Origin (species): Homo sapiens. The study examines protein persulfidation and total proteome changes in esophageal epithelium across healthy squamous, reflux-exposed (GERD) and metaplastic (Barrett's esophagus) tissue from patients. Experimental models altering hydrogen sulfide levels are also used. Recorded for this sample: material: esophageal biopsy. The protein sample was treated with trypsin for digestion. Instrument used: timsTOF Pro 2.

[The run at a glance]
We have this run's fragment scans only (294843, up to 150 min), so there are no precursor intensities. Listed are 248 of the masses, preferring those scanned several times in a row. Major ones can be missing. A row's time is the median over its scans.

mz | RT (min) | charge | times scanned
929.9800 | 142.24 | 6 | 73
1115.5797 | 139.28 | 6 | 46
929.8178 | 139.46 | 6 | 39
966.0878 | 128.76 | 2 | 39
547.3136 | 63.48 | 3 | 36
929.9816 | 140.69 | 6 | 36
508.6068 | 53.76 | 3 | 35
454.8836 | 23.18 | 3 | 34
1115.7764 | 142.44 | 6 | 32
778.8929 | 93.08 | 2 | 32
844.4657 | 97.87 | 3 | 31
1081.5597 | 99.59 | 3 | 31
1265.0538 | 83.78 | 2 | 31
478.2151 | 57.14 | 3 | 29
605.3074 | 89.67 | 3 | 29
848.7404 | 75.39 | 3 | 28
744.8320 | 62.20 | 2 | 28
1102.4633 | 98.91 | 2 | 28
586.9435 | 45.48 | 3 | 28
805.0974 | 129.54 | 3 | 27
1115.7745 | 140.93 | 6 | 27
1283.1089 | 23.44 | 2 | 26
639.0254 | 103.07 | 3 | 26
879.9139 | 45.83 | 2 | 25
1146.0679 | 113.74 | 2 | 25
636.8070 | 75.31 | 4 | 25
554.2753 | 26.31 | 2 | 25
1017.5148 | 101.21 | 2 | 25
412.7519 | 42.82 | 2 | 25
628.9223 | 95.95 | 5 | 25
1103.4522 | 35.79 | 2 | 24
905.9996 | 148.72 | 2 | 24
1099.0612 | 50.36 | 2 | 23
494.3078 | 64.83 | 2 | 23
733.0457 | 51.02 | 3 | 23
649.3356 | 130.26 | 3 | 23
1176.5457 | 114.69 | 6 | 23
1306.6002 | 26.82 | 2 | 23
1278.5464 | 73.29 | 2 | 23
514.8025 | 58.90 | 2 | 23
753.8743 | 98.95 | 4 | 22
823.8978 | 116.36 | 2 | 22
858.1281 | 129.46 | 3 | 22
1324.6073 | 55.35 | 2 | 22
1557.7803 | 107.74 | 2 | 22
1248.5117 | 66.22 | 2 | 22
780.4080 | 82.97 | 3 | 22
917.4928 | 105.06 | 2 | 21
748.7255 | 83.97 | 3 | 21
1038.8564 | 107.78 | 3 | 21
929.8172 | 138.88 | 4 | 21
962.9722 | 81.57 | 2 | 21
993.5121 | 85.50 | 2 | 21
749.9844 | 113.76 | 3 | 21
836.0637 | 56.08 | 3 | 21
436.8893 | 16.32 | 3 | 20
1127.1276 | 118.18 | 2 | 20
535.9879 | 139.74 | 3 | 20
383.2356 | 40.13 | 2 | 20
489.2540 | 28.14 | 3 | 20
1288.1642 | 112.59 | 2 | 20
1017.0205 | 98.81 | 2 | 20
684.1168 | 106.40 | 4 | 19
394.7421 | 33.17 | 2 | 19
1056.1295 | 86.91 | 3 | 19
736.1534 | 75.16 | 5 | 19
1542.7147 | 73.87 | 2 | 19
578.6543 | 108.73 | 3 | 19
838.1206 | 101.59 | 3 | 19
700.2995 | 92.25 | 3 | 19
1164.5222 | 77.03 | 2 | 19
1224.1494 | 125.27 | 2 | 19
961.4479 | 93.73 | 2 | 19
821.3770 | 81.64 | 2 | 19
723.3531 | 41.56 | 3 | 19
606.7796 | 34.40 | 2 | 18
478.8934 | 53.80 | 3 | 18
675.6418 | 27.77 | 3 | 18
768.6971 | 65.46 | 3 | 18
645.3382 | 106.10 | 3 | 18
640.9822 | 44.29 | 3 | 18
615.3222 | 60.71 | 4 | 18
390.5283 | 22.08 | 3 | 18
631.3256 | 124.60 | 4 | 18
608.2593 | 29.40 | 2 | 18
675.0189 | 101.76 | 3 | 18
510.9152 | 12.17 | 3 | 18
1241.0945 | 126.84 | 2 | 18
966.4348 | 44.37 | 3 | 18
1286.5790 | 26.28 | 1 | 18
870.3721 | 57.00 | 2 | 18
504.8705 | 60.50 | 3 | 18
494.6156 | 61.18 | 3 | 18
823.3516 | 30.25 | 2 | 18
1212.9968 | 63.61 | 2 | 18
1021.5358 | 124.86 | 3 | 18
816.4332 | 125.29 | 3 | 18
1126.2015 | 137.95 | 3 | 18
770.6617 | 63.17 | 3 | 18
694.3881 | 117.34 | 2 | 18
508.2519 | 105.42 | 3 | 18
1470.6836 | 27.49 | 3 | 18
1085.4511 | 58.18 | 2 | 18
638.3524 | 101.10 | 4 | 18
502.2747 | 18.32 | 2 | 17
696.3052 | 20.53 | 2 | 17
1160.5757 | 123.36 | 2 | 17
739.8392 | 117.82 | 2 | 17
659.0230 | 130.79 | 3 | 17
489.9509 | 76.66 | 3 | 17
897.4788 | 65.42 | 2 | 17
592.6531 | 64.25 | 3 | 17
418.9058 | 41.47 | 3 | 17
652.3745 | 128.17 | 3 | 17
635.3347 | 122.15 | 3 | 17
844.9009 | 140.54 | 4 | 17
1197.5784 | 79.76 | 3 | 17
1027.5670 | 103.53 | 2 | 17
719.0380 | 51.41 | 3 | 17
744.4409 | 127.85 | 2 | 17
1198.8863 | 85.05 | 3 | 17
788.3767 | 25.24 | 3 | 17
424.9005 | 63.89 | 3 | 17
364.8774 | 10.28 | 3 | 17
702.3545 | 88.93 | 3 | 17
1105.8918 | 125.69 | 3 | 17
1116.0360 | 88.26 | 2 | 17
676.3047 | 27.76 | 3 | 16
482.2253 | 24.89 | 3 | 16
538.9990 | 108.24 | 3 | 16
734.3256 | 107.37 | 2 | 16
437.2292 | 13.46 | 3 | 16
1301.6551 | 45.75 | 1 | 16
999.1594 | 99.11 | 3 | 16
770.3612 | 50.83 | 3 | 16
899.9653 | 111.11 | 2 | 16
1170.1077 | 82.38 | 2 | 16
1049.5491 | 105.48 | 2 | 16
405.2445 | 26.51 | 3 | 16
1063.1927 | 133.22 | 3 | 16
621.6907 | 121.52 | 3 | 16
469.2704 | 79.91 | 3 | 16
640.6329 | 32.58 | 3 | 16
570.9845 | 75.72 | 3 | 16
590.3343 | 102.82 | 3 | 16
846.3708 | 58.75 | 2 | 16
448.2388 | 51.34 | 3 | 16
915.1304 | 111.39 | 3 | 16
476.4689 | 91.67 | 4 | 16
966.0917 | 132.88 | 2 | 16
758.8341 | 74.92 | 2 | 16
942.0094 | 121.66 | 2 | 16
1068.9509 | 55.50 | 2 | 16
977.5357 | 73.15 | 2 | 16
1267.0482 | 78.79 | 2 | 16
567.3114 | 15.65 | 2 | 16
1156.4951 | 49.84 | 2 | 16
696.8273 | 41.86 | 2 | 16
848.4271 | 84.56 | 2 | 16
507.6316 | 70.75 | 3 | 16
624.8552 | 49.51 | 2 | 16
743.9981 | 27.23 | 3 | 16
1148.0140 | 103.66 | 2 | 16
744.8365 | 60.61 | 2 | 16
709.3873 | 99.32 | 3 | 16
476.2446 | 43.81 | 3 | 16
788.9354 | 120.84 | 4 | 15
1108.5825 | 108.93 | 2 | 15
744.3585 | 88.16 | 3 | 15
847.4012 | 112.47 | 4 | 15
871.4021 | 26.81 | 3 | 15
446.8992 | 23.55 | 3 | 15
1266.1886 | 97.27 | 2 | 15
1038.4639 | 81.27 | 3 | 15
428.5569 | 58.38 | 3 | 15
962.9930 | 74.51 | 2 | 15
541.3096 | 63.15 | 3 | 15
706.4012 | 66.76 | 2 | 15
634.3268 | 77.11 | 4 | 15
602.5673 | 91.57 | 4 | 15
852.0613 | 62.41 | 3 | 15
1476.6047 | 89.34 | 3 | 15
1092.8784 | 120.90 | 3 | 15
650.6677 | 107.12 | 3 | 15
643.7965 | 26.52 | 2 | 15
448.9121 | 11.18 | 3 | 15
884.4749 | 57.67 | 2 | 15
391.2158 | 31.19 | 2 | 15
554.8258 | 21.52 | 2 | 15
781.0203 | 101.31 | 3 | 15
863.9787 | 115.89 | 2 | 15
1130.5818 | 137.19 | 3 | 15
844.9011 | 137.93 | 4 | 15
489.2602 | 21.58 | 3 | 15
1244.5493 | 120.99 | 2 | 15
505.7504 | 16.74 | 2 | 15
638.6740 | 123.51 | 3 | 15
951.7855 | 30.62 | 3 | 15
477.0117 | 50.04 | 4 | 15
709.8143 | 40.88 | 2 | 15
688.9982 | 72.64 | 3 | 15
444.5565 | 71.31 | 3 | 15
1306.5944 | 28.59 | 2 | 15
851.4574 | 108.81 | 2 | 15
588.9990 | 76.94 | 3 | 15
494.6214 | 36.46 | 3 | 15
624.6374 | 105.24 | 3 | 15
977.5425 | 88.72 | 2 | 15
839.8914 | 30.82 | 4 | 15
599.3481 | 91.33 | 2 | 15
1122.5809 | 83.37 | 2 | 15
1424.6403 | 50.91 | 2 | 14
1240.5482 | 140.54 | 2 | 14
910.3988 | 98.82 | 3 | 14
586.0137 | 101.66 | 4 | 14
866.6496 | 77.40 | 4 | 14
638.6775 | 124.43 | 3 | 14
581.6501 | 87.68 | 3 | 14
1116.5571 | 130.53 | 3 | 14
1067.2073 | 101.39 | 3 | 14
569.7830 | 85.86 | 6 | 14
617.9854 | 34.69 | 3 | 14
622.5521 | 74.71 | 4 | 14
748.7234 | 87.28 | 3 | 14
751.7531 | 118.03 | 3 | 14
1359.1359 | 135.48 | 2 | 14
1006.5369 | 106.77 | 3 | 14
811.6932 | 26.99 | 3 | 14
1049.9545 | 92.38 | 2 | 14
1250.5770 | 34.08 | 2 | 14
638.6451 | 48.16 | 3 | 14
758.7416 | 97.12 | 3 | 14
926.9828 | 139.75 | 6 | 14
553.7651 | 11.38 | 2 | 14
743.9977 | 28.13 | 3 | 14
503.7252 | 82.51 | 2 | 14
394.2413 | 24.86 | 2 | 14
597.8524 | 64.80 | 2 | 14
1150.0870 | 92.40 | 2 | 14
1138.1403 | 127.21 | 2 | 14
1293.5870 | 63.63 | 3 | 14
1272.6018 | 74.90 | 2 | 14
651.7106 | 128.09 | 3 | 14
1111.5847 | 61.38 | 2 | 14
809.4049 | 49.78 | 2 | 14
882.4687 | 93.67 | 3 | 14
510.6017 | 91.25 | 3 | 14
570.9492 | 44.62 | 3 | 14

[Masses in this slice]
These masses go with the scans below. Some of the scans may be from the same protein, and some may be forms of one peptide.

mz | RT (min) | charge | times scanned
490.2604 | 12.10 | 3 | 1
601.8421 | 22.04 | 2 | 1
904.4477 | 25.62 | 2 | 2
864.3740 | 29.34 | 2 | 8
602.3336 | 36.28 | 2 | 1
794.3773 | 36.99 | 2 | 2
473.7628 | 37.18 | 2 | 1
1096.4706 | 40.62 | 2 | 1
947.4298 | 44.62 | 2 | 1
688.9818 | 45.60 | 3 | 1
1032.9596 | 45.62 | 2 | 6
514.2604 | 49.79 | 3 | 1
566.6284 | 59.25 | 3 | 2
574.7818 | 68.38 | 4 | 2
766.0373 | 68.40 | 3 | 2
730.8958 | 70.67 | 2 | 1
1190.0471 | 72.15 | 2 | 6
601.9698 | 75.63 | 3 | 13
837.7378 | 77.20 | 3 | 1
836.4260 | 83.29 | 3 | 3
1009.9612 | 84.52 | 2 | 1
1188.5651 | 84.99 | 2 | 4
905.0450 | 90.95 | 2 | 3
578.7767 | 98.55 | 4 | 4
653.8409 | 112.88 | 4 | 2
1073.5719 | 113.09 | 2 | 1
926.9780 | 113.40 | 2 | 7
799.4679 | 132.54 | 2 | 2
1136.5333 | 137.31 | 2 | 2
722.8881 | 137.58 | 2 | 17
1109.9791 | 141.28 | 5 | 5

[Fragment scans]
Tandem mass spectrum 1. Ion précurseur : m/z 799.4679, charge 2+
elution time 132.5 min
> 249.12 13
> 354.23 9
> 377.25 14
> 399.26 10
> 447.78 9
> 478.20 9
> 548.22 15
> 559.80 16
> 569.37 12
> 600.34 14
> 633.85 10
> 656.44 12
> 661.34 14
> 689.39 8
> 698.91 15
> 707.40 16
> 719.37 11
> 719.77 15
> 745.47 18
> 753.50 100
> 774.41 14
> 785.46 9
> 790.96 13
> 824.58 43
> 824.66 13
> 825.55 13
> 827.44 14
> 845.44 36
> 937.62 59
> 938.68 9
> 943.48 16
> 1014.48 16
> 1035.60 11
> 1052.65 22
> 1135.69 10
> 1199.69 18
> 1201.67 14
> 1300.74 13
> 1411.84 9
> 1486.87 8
Peptide call: LALTM(ox)DLAPLLLAAR
Probability: 99%
Lower-ranked matches: nothing close
Protein: UPF0598 protein C8orf82 (C8orf82, Q6P1X6)
Matched peaks: 377.25 (y7++), 399.26 (b4), 600.34 (y11++), 656.44 (y6), 707.40 (y13++), 753.50 (y7), 774.41 (b7), 790.96 (p-NH3++), 827.44 (b8-H2O), 845.44 (b8), 937.62 (y9), 1035.60 (y10-NH3), 1052.65 (y10), 1199.69 (y11), 1300.74 (y12)

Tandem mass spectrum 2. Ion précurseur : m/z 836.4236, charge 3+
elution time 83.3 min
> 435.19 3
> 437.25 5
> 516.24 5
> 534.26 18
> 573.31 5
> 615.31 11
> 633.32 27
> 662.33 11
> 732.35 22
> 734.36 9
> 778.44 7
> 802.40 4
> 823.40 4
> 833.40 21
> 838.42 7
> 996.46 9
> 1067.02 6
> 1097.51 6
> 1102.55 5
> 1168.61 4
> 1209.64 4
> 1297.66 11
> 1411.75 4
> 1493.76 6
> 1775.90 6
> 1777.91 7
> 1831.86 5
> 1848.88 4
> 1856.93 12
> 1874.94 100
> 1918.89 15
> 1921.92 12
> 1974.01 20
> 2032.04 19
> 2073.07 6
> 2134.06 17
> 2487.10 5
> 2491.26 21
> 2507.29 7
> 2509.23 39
Peptide call: ATDFVVPGPGKVEITYTPSDGTQK
Probability: 90%
Lower-ranked matches: nothing close
Protein: Isocitrate dehydrogenase [NADP] cytoplasmic (IDH1, O75874)
Matched peaks: 435.19 (b4), 437.25 (int. PGPGK), 516.24 (b5-H2O), 534.26 (b5), 615.31 (b6-H2O), 633.32 (b6), 732.35 (y7), 833.40 (y8), 996.46 (y9), 1097.51 (y10), 1297.66 (b13), 1775.90 (b17), 1777.91 (y17), 1856.93 (y18-H2O), 1874.94 (y18), 1974.01 (y19), 2073.07 (y20)

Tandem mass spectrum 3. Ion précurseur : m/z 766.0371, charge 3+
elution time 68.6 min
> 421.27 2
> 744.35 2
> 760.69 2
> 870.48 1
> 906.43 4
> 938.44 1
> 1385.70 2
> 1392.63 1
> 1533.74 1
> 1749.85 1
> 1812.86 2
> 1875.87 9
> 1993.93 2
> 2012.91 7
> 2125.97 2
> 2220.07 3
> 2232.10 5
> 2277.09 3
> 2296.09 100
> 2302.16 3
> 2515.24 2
Peptide call: AVIHPDYDAASHDQDIM(ox)LLR
Probability: 90%
Lower-ranked matches: nothing close
Protein: Kallikrein-6 (KLK6, Q92876)
Matched peaks: 938.44 (y16++), 1385.70 (y12), 1392.63 (b13), 1875.87 (y16), 2012.91 (y17), 2125.97 (y18)

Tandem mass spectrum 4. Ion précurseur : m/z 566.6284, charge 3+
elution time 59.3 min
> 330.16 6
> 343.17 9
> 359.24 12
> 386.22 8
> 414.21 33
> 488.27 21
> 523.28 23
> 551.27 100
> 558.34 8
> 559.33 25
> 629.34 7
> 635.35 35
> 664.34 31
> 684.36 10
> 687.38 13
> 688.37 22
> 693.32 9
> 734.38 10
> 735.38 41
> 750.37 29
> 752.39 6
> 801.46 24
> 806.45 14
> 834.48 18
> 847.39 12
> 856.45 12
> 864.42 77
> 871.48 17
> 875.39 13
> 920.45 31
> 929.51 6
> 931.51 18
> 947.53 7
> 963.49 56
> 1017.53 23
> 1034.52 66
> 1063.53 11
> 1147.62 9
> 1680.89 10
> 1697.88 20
Peptide call: RGEAHLAVNDFELAR
Probability: 99%
Lower-ranked matches: nothing close
Protein: Peptidyl-prolyl cis-trans isomerase FKBP4 (FKBP4, Q02790)
Matched peaks: 343.17 (b3), 359.24 (y3), 414.21 (b4), 551.27 (b5), 635.35 (y5), 664.34 (b6), 735.38 (b7), 750.37 (y6), 847.39 (y7-NH3), 864.42 (y7), 963.49 (y8), 1034.52 (y9), 1063.53 (b10), 1147.62 (y10)

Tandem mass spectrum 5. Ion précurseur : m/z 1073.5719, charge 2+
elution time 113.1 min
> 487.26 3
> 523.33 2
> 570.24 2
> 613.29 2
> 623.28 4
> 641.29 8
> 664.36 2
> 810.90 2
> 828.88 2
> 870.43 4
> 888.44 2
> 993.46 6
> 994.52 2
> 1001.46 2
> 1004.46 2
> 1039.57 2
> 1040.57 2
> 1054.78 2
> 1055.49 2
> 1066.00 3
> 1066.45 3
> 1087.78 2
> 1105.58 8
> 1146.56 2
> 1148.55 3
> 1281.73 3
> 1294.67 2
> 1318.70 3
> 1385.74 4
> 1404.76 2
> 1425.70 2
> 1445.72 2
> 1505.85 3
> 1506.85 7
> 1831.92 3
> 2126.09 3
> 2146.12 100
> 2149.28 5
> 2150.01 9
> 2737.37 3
Peptide call: ADGAPSAAPPDGLLASPDLGLLK
Probability: 60%
Lower-ranked matches: nothing close
Protein: Transcription factor JunD (JUND, P17535), if the peptide is right
Matched peaks: 570.24 (b7), 613.29 (a8), 623.28 (b8-H2O), 641.29 (b8), 1505.85 (y15)

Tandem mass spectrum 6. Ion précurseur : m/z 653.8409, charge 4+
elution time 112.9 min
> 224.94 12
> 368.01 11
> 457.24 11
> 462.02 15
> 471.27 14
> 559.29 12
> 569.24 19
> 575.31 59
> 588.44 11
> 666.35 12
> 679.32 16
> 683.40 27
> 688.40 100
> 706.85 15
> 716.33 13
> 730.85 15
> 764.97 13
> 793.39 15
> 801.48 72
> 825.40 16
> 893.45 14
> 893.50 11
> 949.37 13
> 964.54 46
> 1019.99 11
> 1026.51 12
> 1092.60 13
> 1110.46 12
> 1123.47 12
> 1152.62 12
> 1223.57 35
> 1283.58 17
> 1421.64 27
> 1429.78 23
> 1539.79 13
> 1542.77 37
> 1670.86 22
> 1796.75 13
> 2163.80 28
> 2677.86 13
Peptide call: VQKHQAFEAELSANQSRIDALEK
Probability: 60%
Lower-ranked matches: nothing close
Protein: Spectrin alpha chain, non-erythrocytic 1 (SPTAN1, Q13813), if the peptide is right
Matched peaks: 575.31 (y5), 666.35 (y12++), 688.40 (y6)

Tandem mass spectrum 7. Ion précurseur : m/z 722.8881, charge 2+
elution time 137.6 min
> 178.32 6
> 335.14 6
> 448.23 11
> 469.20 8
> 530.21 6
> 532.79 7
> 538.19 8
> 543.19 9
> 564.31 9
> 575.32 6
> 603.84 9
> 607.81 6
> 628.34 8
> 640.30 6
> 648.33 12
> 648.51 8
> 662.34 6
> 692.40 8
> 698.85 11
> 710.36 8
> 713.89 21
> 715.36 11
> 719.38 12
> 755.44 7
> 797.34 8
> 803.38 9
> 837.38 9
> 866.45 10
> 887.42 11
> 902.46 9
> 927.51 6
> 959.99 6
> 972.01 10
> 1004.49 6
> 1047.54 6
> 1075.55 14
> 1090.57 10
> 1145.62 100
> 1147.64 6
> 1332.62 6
Peptide call: unidentified

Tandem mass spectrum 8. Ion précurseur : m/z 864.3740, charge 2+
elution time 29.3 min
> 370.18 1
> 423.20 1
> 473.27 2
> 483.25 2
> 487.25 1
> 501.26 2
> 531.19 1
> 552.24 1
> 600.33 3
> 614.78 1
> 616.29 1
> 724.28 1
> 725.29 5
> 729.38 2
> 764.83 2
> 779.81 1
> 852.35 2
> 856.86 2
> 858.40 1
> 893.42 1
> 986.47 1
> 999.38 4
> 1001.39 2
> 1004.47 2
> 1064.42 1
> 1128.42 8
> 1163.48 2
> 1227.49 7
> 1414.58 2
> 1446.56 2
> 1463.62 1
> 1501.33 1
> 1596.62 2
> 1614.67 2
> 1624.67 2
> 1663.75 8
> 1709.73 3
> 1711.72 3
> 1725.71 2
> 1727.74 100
Peptide call: ISGGSVVEM(ox)QGDEM(ox)TR
Probability: 99%
Lower-ranked matches: nothing close
Protein: Isocitrate dehydrogenase [NADP] cytoplasmic (IDH1, O75874)
Matched peaks: 423.20 (y3), 473.27 (a6), 483.25 (b6-H2O), 501.26 (b6), 552.24 (y4), 600.33 (b7), 724.28 (y6), 729.38 (b8), 852.35 (y7), 858.40 (b9-H2O), 986.47 (b10-H2O), 999.38 (y8), 1004.47 (b10), 1064.42 (y9-CH4SO), 1128.42 (y9), 1227.49 (y10), 1614.67 (y15), 1727.74 (p)

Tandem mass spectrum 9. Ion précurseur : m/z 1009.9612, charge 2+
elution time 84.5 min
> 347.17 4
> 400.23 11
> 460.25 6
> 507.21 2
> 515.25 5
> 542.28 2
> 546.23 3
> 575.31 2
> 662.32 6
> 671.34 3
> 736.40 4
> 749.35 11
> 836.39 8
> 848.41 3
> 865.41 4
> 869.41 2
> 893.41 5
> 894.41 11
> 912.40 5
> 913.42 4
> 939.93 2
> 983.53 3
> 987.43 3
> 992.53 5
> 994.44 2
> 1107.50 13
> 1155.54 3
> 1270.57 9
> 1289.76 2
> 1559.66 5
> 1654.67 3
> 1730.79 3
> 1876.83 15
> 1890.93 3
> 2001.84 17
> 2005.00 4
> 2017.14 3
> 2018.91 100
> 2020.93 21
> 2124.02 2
Peptide call: AAFGISDSYVDGSSFDPQR
Probability: 99%
Lower-ranked matches: nothing close
Protein: Serine/arginine repetitive matrix protein 2 (SRRM2, Q9UQ35)
Matched peaks: 347.17 (b4), 400.23 (y3), 460.25 (b5), 515.25 (y4), 662.32 (b7), 749.35 (b8), 836.39 (y7), 893.41 (y8), 894.41 (b9-H2O), 912.40 (b9), 1107.50 (y10), 1270.57 (b13), 1559.66 (y14), 1876.83 (y17), 2018.91 (p)

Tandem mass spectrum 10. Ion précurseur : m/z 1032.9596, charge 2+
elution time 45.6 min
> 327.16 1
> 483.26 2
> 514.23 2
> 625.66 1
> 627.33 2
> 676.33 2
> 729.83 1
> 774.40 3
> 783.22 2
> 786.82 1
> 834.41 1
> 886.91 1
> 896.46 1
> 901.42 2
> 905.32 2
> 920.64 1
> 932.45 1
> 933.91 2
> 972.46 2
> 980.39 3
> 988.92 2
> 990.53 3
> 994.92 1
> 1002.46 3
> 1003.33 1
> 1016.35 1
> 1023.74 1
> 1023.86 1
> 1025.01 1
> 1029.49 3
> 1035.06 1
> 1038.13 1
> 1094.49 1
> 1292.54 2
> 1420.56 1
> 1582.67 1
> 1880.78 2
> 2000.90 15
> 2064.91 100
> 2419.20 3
Peptide call: TPM(ox)SVLQQAGGSM(diox)MDGPGPR
Probability: 20%
Lower-ranked matches: TPM(ox)SVLQQAGGSMM(diox)DGPGPR, 20%
Protein: Serine/arginine repetitive matrix protein 2 (SRRM2, Q9UQ35), if the peptide is right
Matched peaks for the first candidate: 483.26 (y5), 514.23 (b5-H2O), 627.33 (b6-H2O), 933.91 (y18++), 972.46 (b9), 1029.49 (b10), 1292.54 (y13), 1420.56 (y14), 1582.67 (b15), 2064.91 (p)

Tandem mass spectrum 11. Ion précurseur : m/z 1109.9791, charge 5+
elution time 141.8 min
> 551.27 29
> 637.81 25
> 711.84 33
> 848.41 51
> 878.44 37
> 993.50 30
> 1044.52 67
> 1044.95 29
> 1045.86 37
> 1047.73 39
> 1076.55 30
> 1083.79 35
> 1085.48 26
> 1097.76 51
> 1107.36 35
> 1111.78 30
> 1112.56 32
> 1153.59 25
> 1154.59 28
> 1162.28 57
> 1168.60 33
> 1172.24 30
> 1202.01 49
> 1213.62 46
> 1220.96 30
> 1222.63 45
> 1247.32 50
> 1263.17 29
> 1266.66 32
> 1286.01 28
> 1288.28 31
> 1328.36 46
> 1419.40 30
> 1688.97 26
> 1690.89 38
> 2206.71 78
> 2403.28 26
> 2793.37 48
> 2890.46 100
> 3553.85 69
Peptide call: unidentified

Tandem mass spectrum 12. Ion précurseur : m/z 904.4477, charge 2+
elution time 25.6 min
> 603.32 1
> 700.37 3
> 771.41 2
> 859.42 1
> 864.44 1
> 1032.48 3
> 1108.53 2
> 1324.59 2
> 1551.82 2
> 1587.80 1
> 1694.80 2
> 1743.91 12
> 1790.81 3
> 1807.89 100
Peptide call: LKEIYENM(ox)APGENKR
Probability: 90%
Lower-ranked matches: nothing close
Protein: 26S proteasome non-ATPase regulatory subunit 2 (PSMD2, Q13200)
Matched peaks: 603.32 (y5), 700.37 (y6), 771.41 (y7), 1032.48 (y9), 1108.53 (b9), 1324.59 (y11), 1694.80 (y14), 1807.89 (p)

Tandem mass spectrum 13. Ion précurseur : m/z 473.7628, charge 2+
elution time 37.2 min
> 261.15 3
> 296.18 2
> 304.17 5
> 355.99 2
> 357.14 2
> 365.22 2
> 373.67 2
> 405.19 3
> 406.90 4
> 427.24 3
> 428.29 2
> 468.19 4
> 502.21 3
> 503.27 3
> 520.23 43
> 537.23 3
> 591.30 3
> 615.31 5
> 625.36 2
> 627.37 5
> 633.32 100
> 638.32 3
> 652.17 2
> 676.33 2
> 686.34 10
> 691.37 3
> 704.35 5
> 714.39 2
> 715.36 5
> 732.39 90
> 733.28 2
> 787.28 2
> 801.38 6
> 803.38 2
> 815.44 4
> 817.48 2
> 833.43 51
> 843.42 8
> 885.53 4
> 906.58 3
Peptide call: LTVLSEER
Probability: 99%
Lower-ranked matches: nothing close
Protein: Spectrin alpha chain, non-erythrocytic 1 (SPTAN1, Q13813)
Matched peaks: 520.23 (y4), 615.31 (y5-H2O), 633.32 (y5), 715.36 (y6-NH3), 732.39 (y6), 833.43 (y7)

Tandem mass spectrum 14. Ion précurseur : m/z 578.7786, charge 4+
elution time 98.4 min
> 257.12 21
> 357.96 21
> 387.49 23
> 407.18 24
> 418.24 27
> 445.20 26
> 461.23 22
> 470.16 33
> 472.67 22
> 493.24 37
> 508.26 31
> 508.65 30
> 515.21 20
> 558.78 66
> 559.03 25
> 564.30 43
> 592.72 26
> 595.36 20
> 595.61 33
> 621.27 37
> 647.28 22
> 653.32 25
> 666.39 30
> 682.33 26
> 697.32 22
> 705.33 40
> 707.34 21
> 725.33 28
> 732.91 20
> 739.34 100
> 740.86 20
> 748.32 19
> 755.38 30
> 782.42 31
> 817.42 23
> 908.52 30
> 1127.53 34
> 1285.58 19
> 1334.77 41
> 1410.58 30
Peptide call: KYDVDTLDM(ox)VFLDHWKDR
Probability: 60%
Lower-ranked matches: nothing close
Protein: Catechol O-methyltransferase (COMT, P21964), if the peptide is right
Matched peaks: 418.24 (y3), 493.24 (y11+++), 558.78 (y8++), 739.34 (y11++), 817.42 (b7-H2O)

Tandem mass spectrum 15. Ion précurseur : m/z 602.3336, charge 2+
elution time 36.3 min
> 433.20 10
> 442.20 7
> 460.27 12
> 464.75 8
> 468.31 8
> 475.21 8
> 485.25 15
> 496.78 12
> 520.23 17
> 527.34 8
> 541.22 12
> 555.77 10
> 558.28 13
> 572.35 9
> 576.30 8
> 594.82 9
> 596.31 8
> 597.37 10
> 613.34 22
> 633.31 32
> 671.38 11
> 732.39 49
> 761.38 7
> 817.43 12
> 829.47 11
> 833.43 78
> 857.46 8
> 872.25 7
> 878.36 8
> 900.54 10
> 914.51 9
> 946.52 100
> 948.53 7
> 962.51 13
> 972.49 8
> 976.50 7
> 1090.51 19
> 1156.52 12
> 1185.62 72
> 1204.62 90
Relative to scan 13, this peptide measures about 257.14 Da heavier. Shared peaks include scan 13's y4, y5, y6 and y7.
Peptide call: EKLTVLSEER
Probability: 99%
Lower-ranked matches: nothing close
Protein: Spectrin alpha chain, non-erythrocytic 1 (SPTAN1, Q13813)
Matched peaks: 433.20 (y3), 464.75 (y8-H2O++), 520.23 (y4), 633.31 (y5), 732.39 (y6), 833.43 (y7), 946.52 (y8)

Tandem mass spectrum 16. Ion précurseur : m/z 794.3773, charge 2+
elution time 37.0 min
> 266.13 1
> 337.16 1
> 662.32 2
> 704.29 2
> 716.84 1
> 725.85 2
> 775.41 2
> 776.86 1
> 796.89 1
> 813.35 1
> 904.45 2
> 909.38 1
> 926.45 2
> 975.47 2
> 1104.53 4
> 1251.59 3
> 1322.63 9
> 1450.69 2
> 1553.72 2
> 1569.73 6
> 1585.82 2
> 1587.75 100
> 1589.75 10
Peptide call: HQAFEAELSANQSR
Probability: 99%
Lower-ranked matches: nothing close
Protein: Spectrin alpha chain, non-erythrocytic 1 (SPTAN1, Q13813)
Matched peaks: 266.13 (b2), 337.16 (b3), 662.32 (y6), 716.84 (y13-H2O++), 725.85 (y13++), 775.41 (y7), 813.35 (b7), 904.45 (y8), 926.45 (b8), 975.47 (y9), 1104.53 (y10), 1251.59 (y11), 1322.63 (y12), 1450.69 (y13), 1587.75 (p)

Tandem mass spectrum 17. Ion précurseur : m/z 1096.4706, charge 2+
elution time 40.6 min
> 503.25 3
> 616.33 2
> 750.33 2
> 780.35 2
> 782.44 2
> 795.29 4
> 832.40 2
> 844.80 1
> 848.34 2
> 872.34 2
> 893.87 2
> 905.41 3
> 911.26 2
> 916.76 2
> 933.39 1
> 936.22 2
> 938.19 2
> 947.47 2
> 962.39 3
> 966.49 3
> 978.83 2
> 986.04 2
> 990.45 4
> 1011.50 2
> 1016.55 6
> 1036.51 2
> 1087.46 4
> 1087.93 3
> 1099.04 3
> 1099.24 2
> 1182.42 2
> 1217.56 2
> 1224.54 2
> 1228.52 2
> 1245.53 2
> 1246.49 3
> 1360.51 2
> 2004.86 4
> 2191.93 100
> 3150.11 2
Peptide call: TSSLNLSEDPEGGGDNNDSQR
Probability: 90%
Lower-ranked matches: nothing close
Protein: Roquin-1 (RC3H1, Q5TC82)
Matched peaks: 503.25 (b5), 616.33 (b6), 832.40 (b8), 848.34 (y7), 893.87 (y17-NH3++), 962.39 (y9), 1087.46 (p-H2O++), 1087.93 (p-NH3++), 1245.53 (y12), 1360.51 (y13), 2191.93 (p)

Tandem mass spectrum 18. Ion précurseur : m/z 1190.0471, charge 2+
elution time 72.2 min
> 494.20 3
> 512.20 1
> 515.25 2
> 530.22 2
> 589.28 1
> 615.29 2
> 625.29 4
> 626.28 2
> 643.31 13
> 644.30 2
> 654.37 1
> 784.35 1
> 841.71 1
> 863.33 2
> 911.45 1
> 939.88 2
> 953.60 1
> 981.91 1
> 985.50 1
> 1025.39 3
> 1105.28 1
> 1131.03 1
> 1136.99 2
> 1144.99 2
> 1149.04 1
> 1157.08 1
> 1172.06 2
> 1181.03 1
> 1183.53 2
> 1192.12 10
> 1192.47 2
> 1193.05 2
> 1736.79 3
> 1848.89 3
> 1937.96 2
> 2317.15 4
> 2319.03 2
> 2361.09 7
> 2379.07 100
Peptide call: EQNSALPTSSQDEELM(ox)EVVEK
Probability: 60%
Lower-ranked matches: nothing close
Protein: Serine/arginine repetitive matrix protein 2 (SRRM2, Q9UQ35), if the peptide is right
Matched peaks: 512.20 (b5-H2O), 530.22 (b5), 625.29 (b6-H2O), 626.28 (b6-NH3), 643.31 (b6), 1181.03 (p-H2O++), 1736.79 (y15), 2379.07 (p)

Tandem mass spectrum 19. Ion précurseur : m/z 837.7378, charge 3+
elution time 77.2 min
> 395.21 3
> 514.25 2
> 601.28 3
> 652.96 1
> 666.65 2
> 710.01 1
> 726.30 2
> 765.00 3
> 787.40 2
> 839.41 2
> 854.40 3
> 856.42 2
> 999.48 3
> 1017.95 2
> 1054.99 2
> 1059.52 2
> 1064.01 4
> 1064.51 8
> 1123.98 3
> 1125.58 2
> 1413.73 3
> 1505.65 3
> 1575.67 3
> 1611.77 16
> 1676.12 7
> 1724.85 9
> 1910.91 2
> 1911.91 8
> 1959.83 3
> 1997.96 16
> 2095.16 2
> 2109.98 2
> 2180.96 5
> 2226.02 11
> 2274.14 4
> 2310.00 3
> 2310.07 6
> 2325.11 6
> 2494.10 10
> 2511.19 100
Peptide call: ADVVESWIGEKENSLKTDDYGR
Probability: 90%
Lower-ranked matches: nothing close
Protein: Spectrin alpha chain, non-erythrocytic 1 (SPTAN1, Q13813)
Matched peaks: 395.21 (y3), 514.25 (b5), 601.28 (b6), 726.30 (y6), 854.40 (y7), 999.48 (y17++), 1054.99 (y18-H2O++), 1064.01 (y18++), 1064.51 (y18++ M+1), 1611.77 (y14), 1724.85 (y15), 1910.91 (y16), 1997.96 (y17), 2109.98 (y18-NH3), 2325.11 (y20), 2511.19 (p)

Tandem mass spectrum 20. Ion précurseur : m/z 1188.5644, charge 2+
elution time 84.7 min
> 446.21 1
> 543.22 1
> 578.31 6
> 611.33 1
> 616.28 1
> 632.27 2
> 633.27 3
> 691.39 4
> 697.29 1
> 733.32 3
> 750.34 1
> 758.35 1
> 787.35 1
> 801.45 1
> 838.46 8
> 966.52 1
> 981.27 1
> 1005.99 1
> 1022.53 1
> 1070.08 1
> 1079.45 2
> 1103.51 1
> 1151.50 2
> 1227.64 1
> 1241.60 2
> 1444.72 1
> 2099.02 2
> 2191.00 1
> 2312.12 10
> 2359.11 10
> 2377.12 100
Peptide call: VAM(ox)QDATAQMAM(diox)LQFISSGLSK
Probability: 20%
Lower-ranked matches: VAM(ox)QDATAQM(diox)AMLQFISSGLSK, 15%
Protein: Aconitate hydratase, mitochondrial (ACO2, Q99798), if the peptide is right
Matched peaks for the first candidate: 543.22 (b5-H2O), 578.31 (y6), 632.27 (b6), 691.39 (y7), 733.32 (b7), 838.46 (y8), 966.52 (y9), 1103.51 (y20++), 1444.72 (y13)

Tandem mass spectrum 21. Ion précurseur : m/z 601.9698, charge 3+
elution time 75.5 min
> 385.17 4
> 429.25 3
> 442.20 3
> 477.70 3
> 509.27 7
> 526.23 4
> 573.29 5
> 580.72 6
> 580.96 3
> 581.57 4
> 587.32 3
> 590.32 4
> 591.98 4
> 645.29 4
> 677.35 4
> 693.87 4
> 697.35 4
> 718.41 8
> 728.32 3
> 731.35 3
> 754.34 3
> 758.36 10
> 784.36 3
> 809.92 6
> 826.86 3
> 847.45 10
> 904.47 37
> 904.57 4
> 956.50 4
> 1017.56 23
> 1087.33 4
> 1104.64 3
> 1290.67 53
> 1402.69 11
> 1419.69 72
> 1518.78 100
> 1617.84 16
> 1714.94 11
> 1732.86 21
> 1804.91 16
Against scan 19, the neutral mass is about 707.30 Da lighter. Shifted by that mass: scan 19's y14 to 904.47 (y8 here), y15 to 1017.56 (y9 here), y17 to 1290.67 (y11 here), y20 to 1617.84 (y14 here).
Peptide call: ADVVESWIGEKENSLK
Probability: 99%
Lower-ranked matches: nothing close
Protein: Spectrin alpha chain, non-erythrocytic 1 (SPTAN1, Q13813)
Matched peaks: 509.27 (y9++), 573.29 (y5-NH3), 590.32 (y5), 718.41 (y6), 847.45 (y7), 904.47 (y8), 1017.56 (y9), 1290.67 (y11), 1402.69 (y12-NH3), 1419.69 (y12), 1518.78 (y13), 1617.84 (y14), 1732.86 (y15)

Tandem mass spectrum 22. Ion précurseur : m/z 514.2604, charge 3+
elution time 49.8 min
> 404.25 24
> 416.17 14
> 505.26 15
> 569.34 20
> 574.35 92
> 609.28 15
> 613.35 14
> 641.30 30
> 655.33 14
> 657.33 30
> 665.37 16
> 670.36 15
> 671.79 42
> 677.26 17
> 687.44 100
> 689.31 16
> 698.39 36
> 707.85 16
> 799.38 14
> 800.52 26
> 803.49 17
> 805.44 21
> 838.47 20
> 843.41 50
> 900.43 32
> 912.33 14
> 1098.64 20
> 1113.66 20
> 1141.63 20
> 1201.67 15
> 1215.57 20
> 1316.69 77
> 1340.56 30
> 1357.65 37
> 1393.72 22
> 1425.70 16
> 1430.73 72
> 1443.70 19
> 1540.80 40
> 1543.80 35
Peptide call: no confident match

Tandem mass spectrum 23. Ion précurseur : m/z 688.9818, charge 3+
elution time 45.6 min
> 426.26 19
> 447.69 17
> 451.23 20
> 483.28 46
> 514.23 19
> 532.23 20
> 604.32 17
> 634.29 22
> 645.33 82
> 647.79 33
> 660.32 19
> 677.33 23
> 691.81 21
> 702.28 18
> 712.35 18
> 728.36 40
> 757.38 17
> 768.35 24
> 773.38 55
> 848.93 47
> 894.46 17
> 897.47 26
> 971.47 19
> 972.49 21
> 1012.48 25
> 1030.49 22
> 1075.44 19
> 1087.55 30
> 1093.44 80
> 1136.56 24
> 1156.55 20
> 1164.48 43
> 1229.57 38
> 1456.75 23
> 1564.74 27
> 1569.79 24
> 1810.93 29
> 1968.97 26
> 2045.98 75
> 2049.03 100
Peptide call: TPM(ox)SVLQQAGGSMM(diox)DGPGPR
Probability: 20%
Lower-ranked matches: TPM(ox)SVLQQAGGSM(diox)MDGPGPR, 20%
Protein: Serine/arginine repetitive matrix protein 2 (SRRM2, Q9UQ35), if the peptide is right
Matched peaks for the first candidate: 483.28 (y5), 514.23 (b5-H2O), 532.23 (b5), 645.33 (b6), 702.28 (y14-NH3++), 773.38 (b7), 972.49 (b9), 1012.48 (b10-NH3), 1075.44 (y11-H2O), 1093.44 (y11), 1156.55 (b12-NH3), 1164.48 (y12)

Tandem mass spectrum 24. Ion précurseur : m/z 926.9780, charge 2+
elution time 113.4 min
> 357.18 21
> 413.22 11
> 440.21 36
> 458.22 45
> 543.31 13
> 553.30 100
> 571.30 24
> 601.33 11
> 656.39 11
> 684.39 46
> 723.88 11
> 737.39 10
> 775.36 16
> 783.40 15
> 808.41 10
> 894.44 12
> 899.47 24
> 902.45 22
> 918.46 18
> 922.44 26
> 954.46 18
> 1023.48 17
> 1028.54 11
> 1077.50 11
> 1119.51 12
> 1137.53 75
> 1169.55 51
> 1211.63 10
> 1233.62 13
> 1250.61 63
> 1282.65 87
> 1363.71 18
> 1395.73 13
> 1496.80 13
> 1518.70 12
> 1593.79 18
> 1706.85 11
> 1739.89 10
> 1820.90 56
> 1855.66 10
Peptide call: EQISLAEKKMLDYER
Probability: 90%
Lower-ranked matches: nothing close
Protein: CAP-Gly domain-containing linker protein 2 (CLIP2, Q9UDT6)
Matched peaks: 440.21 (b4-H2O), 458.22 (b4), 543.31 (a5), 553.30 (b5-H2O), 571.30 (b5), 899.47 (b8), 918.46 (p-NH3++), 954.46 (y7), 1211.63 (y9), 1282.65 (y10), 1395.73 (y11), 1706.85 (y14-NH3)

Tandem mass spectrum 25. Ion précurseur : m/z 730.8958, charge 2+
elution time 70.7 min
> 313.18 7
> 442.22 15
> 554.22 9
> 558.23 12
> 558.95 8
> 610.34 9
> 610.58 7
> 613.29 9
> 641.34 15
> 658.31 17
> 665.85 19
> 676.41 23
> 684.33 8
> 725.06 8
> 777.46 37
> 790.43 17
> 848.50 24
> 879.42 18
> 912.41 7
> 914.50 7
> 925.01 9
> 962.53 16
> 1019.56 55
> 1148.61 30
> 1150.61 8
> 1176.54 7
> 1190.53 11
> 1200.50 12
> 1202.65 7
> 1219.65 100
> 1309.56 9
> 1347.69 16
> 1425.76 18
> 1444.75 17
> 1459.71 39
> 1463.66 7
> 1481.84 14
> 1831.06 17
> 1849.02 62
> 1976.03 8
Peptide call: LQAEGNATGAFLIR
Probability: 99%
Lower-ranked matches: nothing close
Protein: Protein-tyrosine kinase 6 (PTK6, Q13882)
Matched peaks: 313.18 (b3), 442.22 (b4), 610.34 (y12++), 613.29 (b6), 665.85 (y13-NH3++), 676.41 (y6), 684.33 (b7), 777.46 (y7), 848.50 (y8), 962.53 (y9), 1019.56 (y10), 1148.61 (y11), 1219.65 (y12), 1347.69 (y13)

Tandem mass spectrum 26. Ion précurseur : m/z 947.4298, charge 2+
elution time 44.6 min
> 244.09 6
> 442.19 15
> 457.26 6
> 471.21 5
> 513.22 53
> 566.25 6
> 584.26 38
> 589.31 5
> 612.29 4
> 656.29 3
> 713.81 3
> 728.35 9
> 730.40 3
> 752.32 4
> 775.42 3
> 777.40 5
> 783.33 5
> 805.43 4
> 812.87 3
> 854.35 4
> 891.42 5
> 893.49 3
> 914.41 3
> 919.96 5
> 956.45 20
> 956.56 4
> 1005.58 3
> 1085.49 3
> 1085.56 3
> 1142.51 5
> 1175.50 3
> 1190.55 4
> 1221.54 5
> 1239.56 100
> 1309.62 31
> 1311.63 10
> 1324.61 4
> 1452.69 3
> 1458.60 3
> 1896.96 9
Peptide call: (ac)-AGVGDAAAPGEGGGGGVDGPQR
Probability: 90%
Lower-ranked matches: nothing close
Protein: Transmembrane anterior posterior transformation protein 1 homolog (TAPT1, Q6NXT6)
Matched peaks: 244.09 (int. GDA), 442.19 (b5), 457.26 (y4), 513.22 (b6), 566.25 (b7-H2O), 584.26 (b7), 728.35 (y7), 812.87 (y19++), 956.45 (y11), 1085.49 (y12), 1142.51 (y13), 1221.54 (y14-H2O), 1239.56 (y14), 1452.69 (y17)

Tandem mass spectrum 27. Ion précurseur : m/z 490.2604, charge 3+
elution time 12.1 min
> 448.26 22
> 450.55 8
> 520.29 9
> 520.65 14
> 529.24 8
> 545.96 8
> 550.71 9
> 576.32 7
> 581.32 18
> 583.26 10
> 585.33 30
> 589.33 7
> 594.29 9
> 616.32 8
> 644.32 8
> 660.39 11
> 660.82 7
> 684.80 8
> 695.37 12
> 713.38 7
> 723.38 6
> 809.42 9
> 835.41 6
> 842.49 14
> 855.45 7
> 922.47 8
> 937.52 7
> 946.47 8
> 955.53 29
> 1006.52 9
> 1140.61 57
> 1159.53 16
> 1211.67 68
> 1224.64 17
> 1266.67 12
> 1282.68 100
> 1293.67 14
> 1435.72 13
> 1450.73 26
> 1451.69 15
Peptide call: WAAGQNKQHSITK
Probability: 99%
Lower-ranked matches: nothing close
Protein: Endothelial differentiation-related factor 1 (EDF1, O60869)
Matched peaks: 585.33 (y5), 937.52 (y8-H2O), 955.53 (y8), 1140.61 (y10), 1282.68 (y12)

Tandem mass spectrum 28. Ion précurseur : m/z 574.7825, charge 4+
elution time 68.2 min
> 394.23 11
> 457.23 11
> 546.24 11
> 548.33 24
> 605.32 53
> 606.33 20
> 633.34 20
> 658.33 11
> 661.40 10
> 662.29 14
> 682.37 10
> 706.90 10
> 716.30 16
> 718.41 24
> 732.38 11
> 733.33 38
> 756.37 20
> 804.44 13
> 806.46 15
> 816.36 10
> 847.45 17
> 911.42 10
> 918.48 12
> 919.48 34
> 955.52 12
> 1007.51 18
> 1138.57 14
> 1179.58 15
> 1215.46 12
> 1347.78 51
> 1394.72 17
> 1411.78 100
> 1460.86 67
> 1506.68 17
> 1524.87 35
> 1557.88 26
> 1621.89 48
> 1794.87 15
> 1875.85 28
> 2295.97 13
Peptide call: AVIHPDYDAASHDQDIM(ox)LLR
Probability: 90%
Lower-ranked matches: nothing close
Protein: Kallikrein-6 (KLK6, Q92876)
Matched peaks: 548.33 (y4), 633.34 (b6), 661.40 (y5), 911.42 (b8), 955.52 (y8-CH4SO), 1138.57 (y9-H2O), 1875.85 (y16)

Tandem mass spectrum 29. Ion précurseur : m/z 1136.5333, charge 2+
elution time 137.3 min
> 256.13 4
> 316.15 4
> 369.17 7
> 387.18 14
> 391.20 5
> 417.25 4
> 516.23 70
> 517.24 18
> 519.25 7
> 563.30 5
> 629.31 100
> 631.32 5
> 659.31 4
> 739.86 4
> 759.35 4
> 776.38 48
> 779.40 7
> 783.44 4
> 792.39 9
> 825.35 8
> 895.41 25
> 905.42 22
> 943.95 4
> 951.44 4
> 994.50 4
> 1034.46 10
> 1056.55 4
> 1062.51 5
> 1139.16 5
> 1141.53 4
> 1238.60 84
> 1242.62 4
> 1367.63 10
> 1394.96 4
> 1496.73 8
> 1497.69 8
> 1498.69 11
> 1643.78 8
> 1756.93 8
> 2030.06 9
Peptide call: (ac)-ATTAELFEEPFVADEYIER
Probability: 99%
Lower-ranked matches: nothing close
Protein: Exocyst complex component 5 (EXOC5, O00471)
Matched peaks: 316.15 (b3), 369.17 (b4-H2O), 387.18 (b4), 417.25 (y3), 516.23 (b5), 629.31 (b6), 739.86 (y12-H2O++), 776.38 (b7), 895.41 (y7), 905.42 (b8), 994.50 (y8), 1034.46 (b9), 1141.53 (y9), 1238.60 (y10), 1367.63 (y11), 1643.78 (y13)

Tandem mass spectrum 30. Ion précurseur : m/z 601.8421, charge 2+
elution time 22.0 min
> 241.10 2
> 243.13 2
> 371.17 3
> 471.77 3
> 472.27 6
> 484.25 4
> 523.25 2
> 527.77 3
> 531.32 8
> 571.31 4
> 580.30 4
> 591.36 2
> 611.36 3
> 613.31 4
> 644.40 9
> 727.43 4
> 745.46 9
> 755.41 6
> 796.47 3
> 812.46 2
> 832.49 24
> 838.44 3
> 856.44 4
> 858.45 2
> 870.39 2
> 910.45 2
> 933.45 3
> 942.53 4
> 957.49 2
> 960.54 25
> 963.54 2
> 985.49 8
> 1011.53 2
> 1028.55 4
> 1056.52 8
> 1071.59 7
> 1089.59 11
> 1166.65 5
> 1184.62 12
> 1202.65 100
Peptide call: LEQSTIVKER
Probability: 99%
Lower-ranked matches: nothing close
Protein: Peptidyl-prolyl cis-trans isomerase FKBP4 (FKBP4, Q02790)
Matched peaks: 243.13 (b2), 471.77 (y8-H2O++), 472.27 (y8-NH3++), 531.32 (y4), 644.40 (y5), 745.46 (y6), 832.49 (y7), 942.53 (y8-H2O), 960.54 (y8), 1011.53 (b9-NH3), 1028.55 (b9), 1089.59 (y9)

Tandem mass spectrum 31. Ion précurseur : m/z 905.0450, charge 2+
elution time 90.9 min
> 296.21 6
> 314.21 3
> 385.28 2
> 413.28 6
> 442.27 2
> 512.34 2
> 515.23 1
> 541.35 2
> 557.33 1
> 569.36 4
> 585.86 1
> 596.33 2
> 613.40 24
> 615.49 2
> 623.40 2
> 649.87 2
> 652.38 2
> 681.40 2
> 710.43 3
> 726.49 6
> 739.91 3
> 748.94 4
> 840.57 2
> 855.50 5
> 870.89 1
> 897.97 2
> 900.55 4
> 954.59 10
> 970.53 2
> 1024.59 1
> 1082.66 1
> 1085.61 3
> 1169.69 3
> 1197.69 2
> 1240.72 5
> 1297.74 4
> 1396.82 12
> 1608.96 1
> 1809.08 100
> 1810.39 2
Peptide call: VTLVVGASQDIIPQLKK
Probability: 99%
Lower-ranked matches: nothing close
Protein: Catechol O-methyltransferase (COMT, P21964)
Matched peaks: 314.21 (b3), 385.28 (a4), 413.28 (b4), 512.34 (b5), 569.36 (b6), 613.40 (y5), 726.49 (y6), 855.50 (b9), 954.59 (y8), 970.53 (b10), 1082.66 (y9), 1169.69 (y10), 1240.72 (y11), 1297.74 (y12), 1396.82 (y13), 1608.96 (y15), 1809.08 (p)

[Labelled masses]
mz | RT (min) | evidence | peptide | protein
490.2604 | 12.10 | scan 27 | WAAGQNKQHSITK | EDF1
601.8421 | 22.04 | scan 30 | LEQSTIVKER | FKBP4
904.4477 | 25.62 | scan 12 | LKEIYENM(ox)APGENKR | PSMD2
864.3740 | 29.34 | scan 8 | ISGGSVVEM(ox)QGDEM(ox)TR | IDH1
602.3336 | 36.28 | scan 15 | EKLTVLSEER | SPTAN1
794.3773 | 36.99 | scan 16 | HQAFEAELSANQSR | SPTAN1
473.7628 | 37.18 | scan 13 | LTVLSEER | SPTAN1
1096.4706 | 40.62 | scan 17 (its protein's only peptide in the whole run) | TSSLNLSEDPEGGGDNNDSQR | RC3H1 (rests on one peptide)
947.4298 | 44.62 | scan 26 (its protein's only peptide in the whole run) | (ac)-AGVGDAAAPGEGGGGGVDGPQR | TAPT1 (rests on one peptide)
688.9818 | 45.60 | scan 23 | TPM(ox)SVLQQAGGSMM(diox)DGPGPR (only a guess) | SRRM2, if the peptide is right
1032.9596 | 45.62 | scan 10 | TPM(ox)SVLQQAGGSM(diox)MDGPGPR (only a guess) | SRRM2, if the peptide is right
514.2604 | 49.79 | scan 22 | no label | -
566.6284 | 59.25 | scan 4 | RGEAHLAVNDFELAR | FKBP4
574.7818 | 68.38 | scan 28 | AVIHPDYDAASHDQDIM(ox)LLR | KLK6
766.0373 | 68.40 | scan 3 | AVIHPDYDAASHDQDIM(ox)LLR | KLK6
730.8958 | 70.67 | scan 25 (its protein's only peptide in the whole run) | LQAEGNATGAFLIR | PTK6 (rests on one peptide)
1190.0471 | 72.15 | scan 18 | EQNSALPTSSQDEELM(ox)EVVEK (uncertain) | SRRM2, if the peptide is right
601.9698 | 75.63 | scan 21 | ADVVESWIGEKENSLK | SPTAN1
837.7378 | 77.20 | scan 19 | ADVVESWIGEKENSLKTDDYGR | SPTAN1
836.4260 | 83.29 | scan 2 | ATDFVVPGPGKVEITYTPSDGTQK | IDH1
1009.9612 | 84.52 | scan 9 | AAFGISDSYVDGSSFDPQR | SRRM2
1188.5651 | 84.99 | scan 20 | VAM(ox)QDATAQMAM(diox)LQFISSGLSK (only a guess) | ACO2, if the peptide is right
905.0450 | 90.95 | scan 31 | VTLVVGASQDIIPQLKK | COMT
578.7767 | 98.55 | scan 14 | KYDVDTLDM(ox)VFLDHWKDR (uncertain) | COMT, if the peptide is right
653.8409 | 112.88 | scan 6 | VQKHQAFEAELSANQSRIDALEK (uncertain) | SPTAN1, if the peptide is right
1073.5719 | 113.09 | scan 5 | ADGAPSAAPPDGLLASPDLGLLK (uncertain) | JUND, if the peptide is right
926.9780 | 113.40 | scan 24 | EQISLAEKKMLDYER | CLIP2
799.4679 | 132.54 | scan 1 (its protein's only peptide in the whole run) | LALTM(ox)DLAPLLLAAR | C8orf82 (rests on one peptide)
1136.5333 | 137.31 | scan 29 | (ac)-ATTAELFEEPFVADEYIER | EXOC5
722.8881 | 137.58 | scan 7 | no label | -
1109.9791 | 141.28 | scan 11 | no label | -

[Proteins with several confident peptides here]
- Scans 2 and 8: 2 peptides of Isocitrate dehydrogenase [NADP] cytoplasmic (IDH1, O75874). These scans cover residues 5-20 and 141-164 of its 414 residues.
- Scans 4 and 30: 2 peptides of Peptidyl-prolyl cis-trans isomerase FKBP4 (FKBP4, Q02790). These scans cover residues 267-276 and 359-373 of its 459 residues.
- Scans 13, 15, 16, 19 and 21: 5 peptides of Spectrin alpha chain, non-erythrocytic 1 (SPTAN1, Q13813). These scans cover residues 440-449, 614-627 and 1985-2006 of its 2472 residues. Scan 6 may belong here too.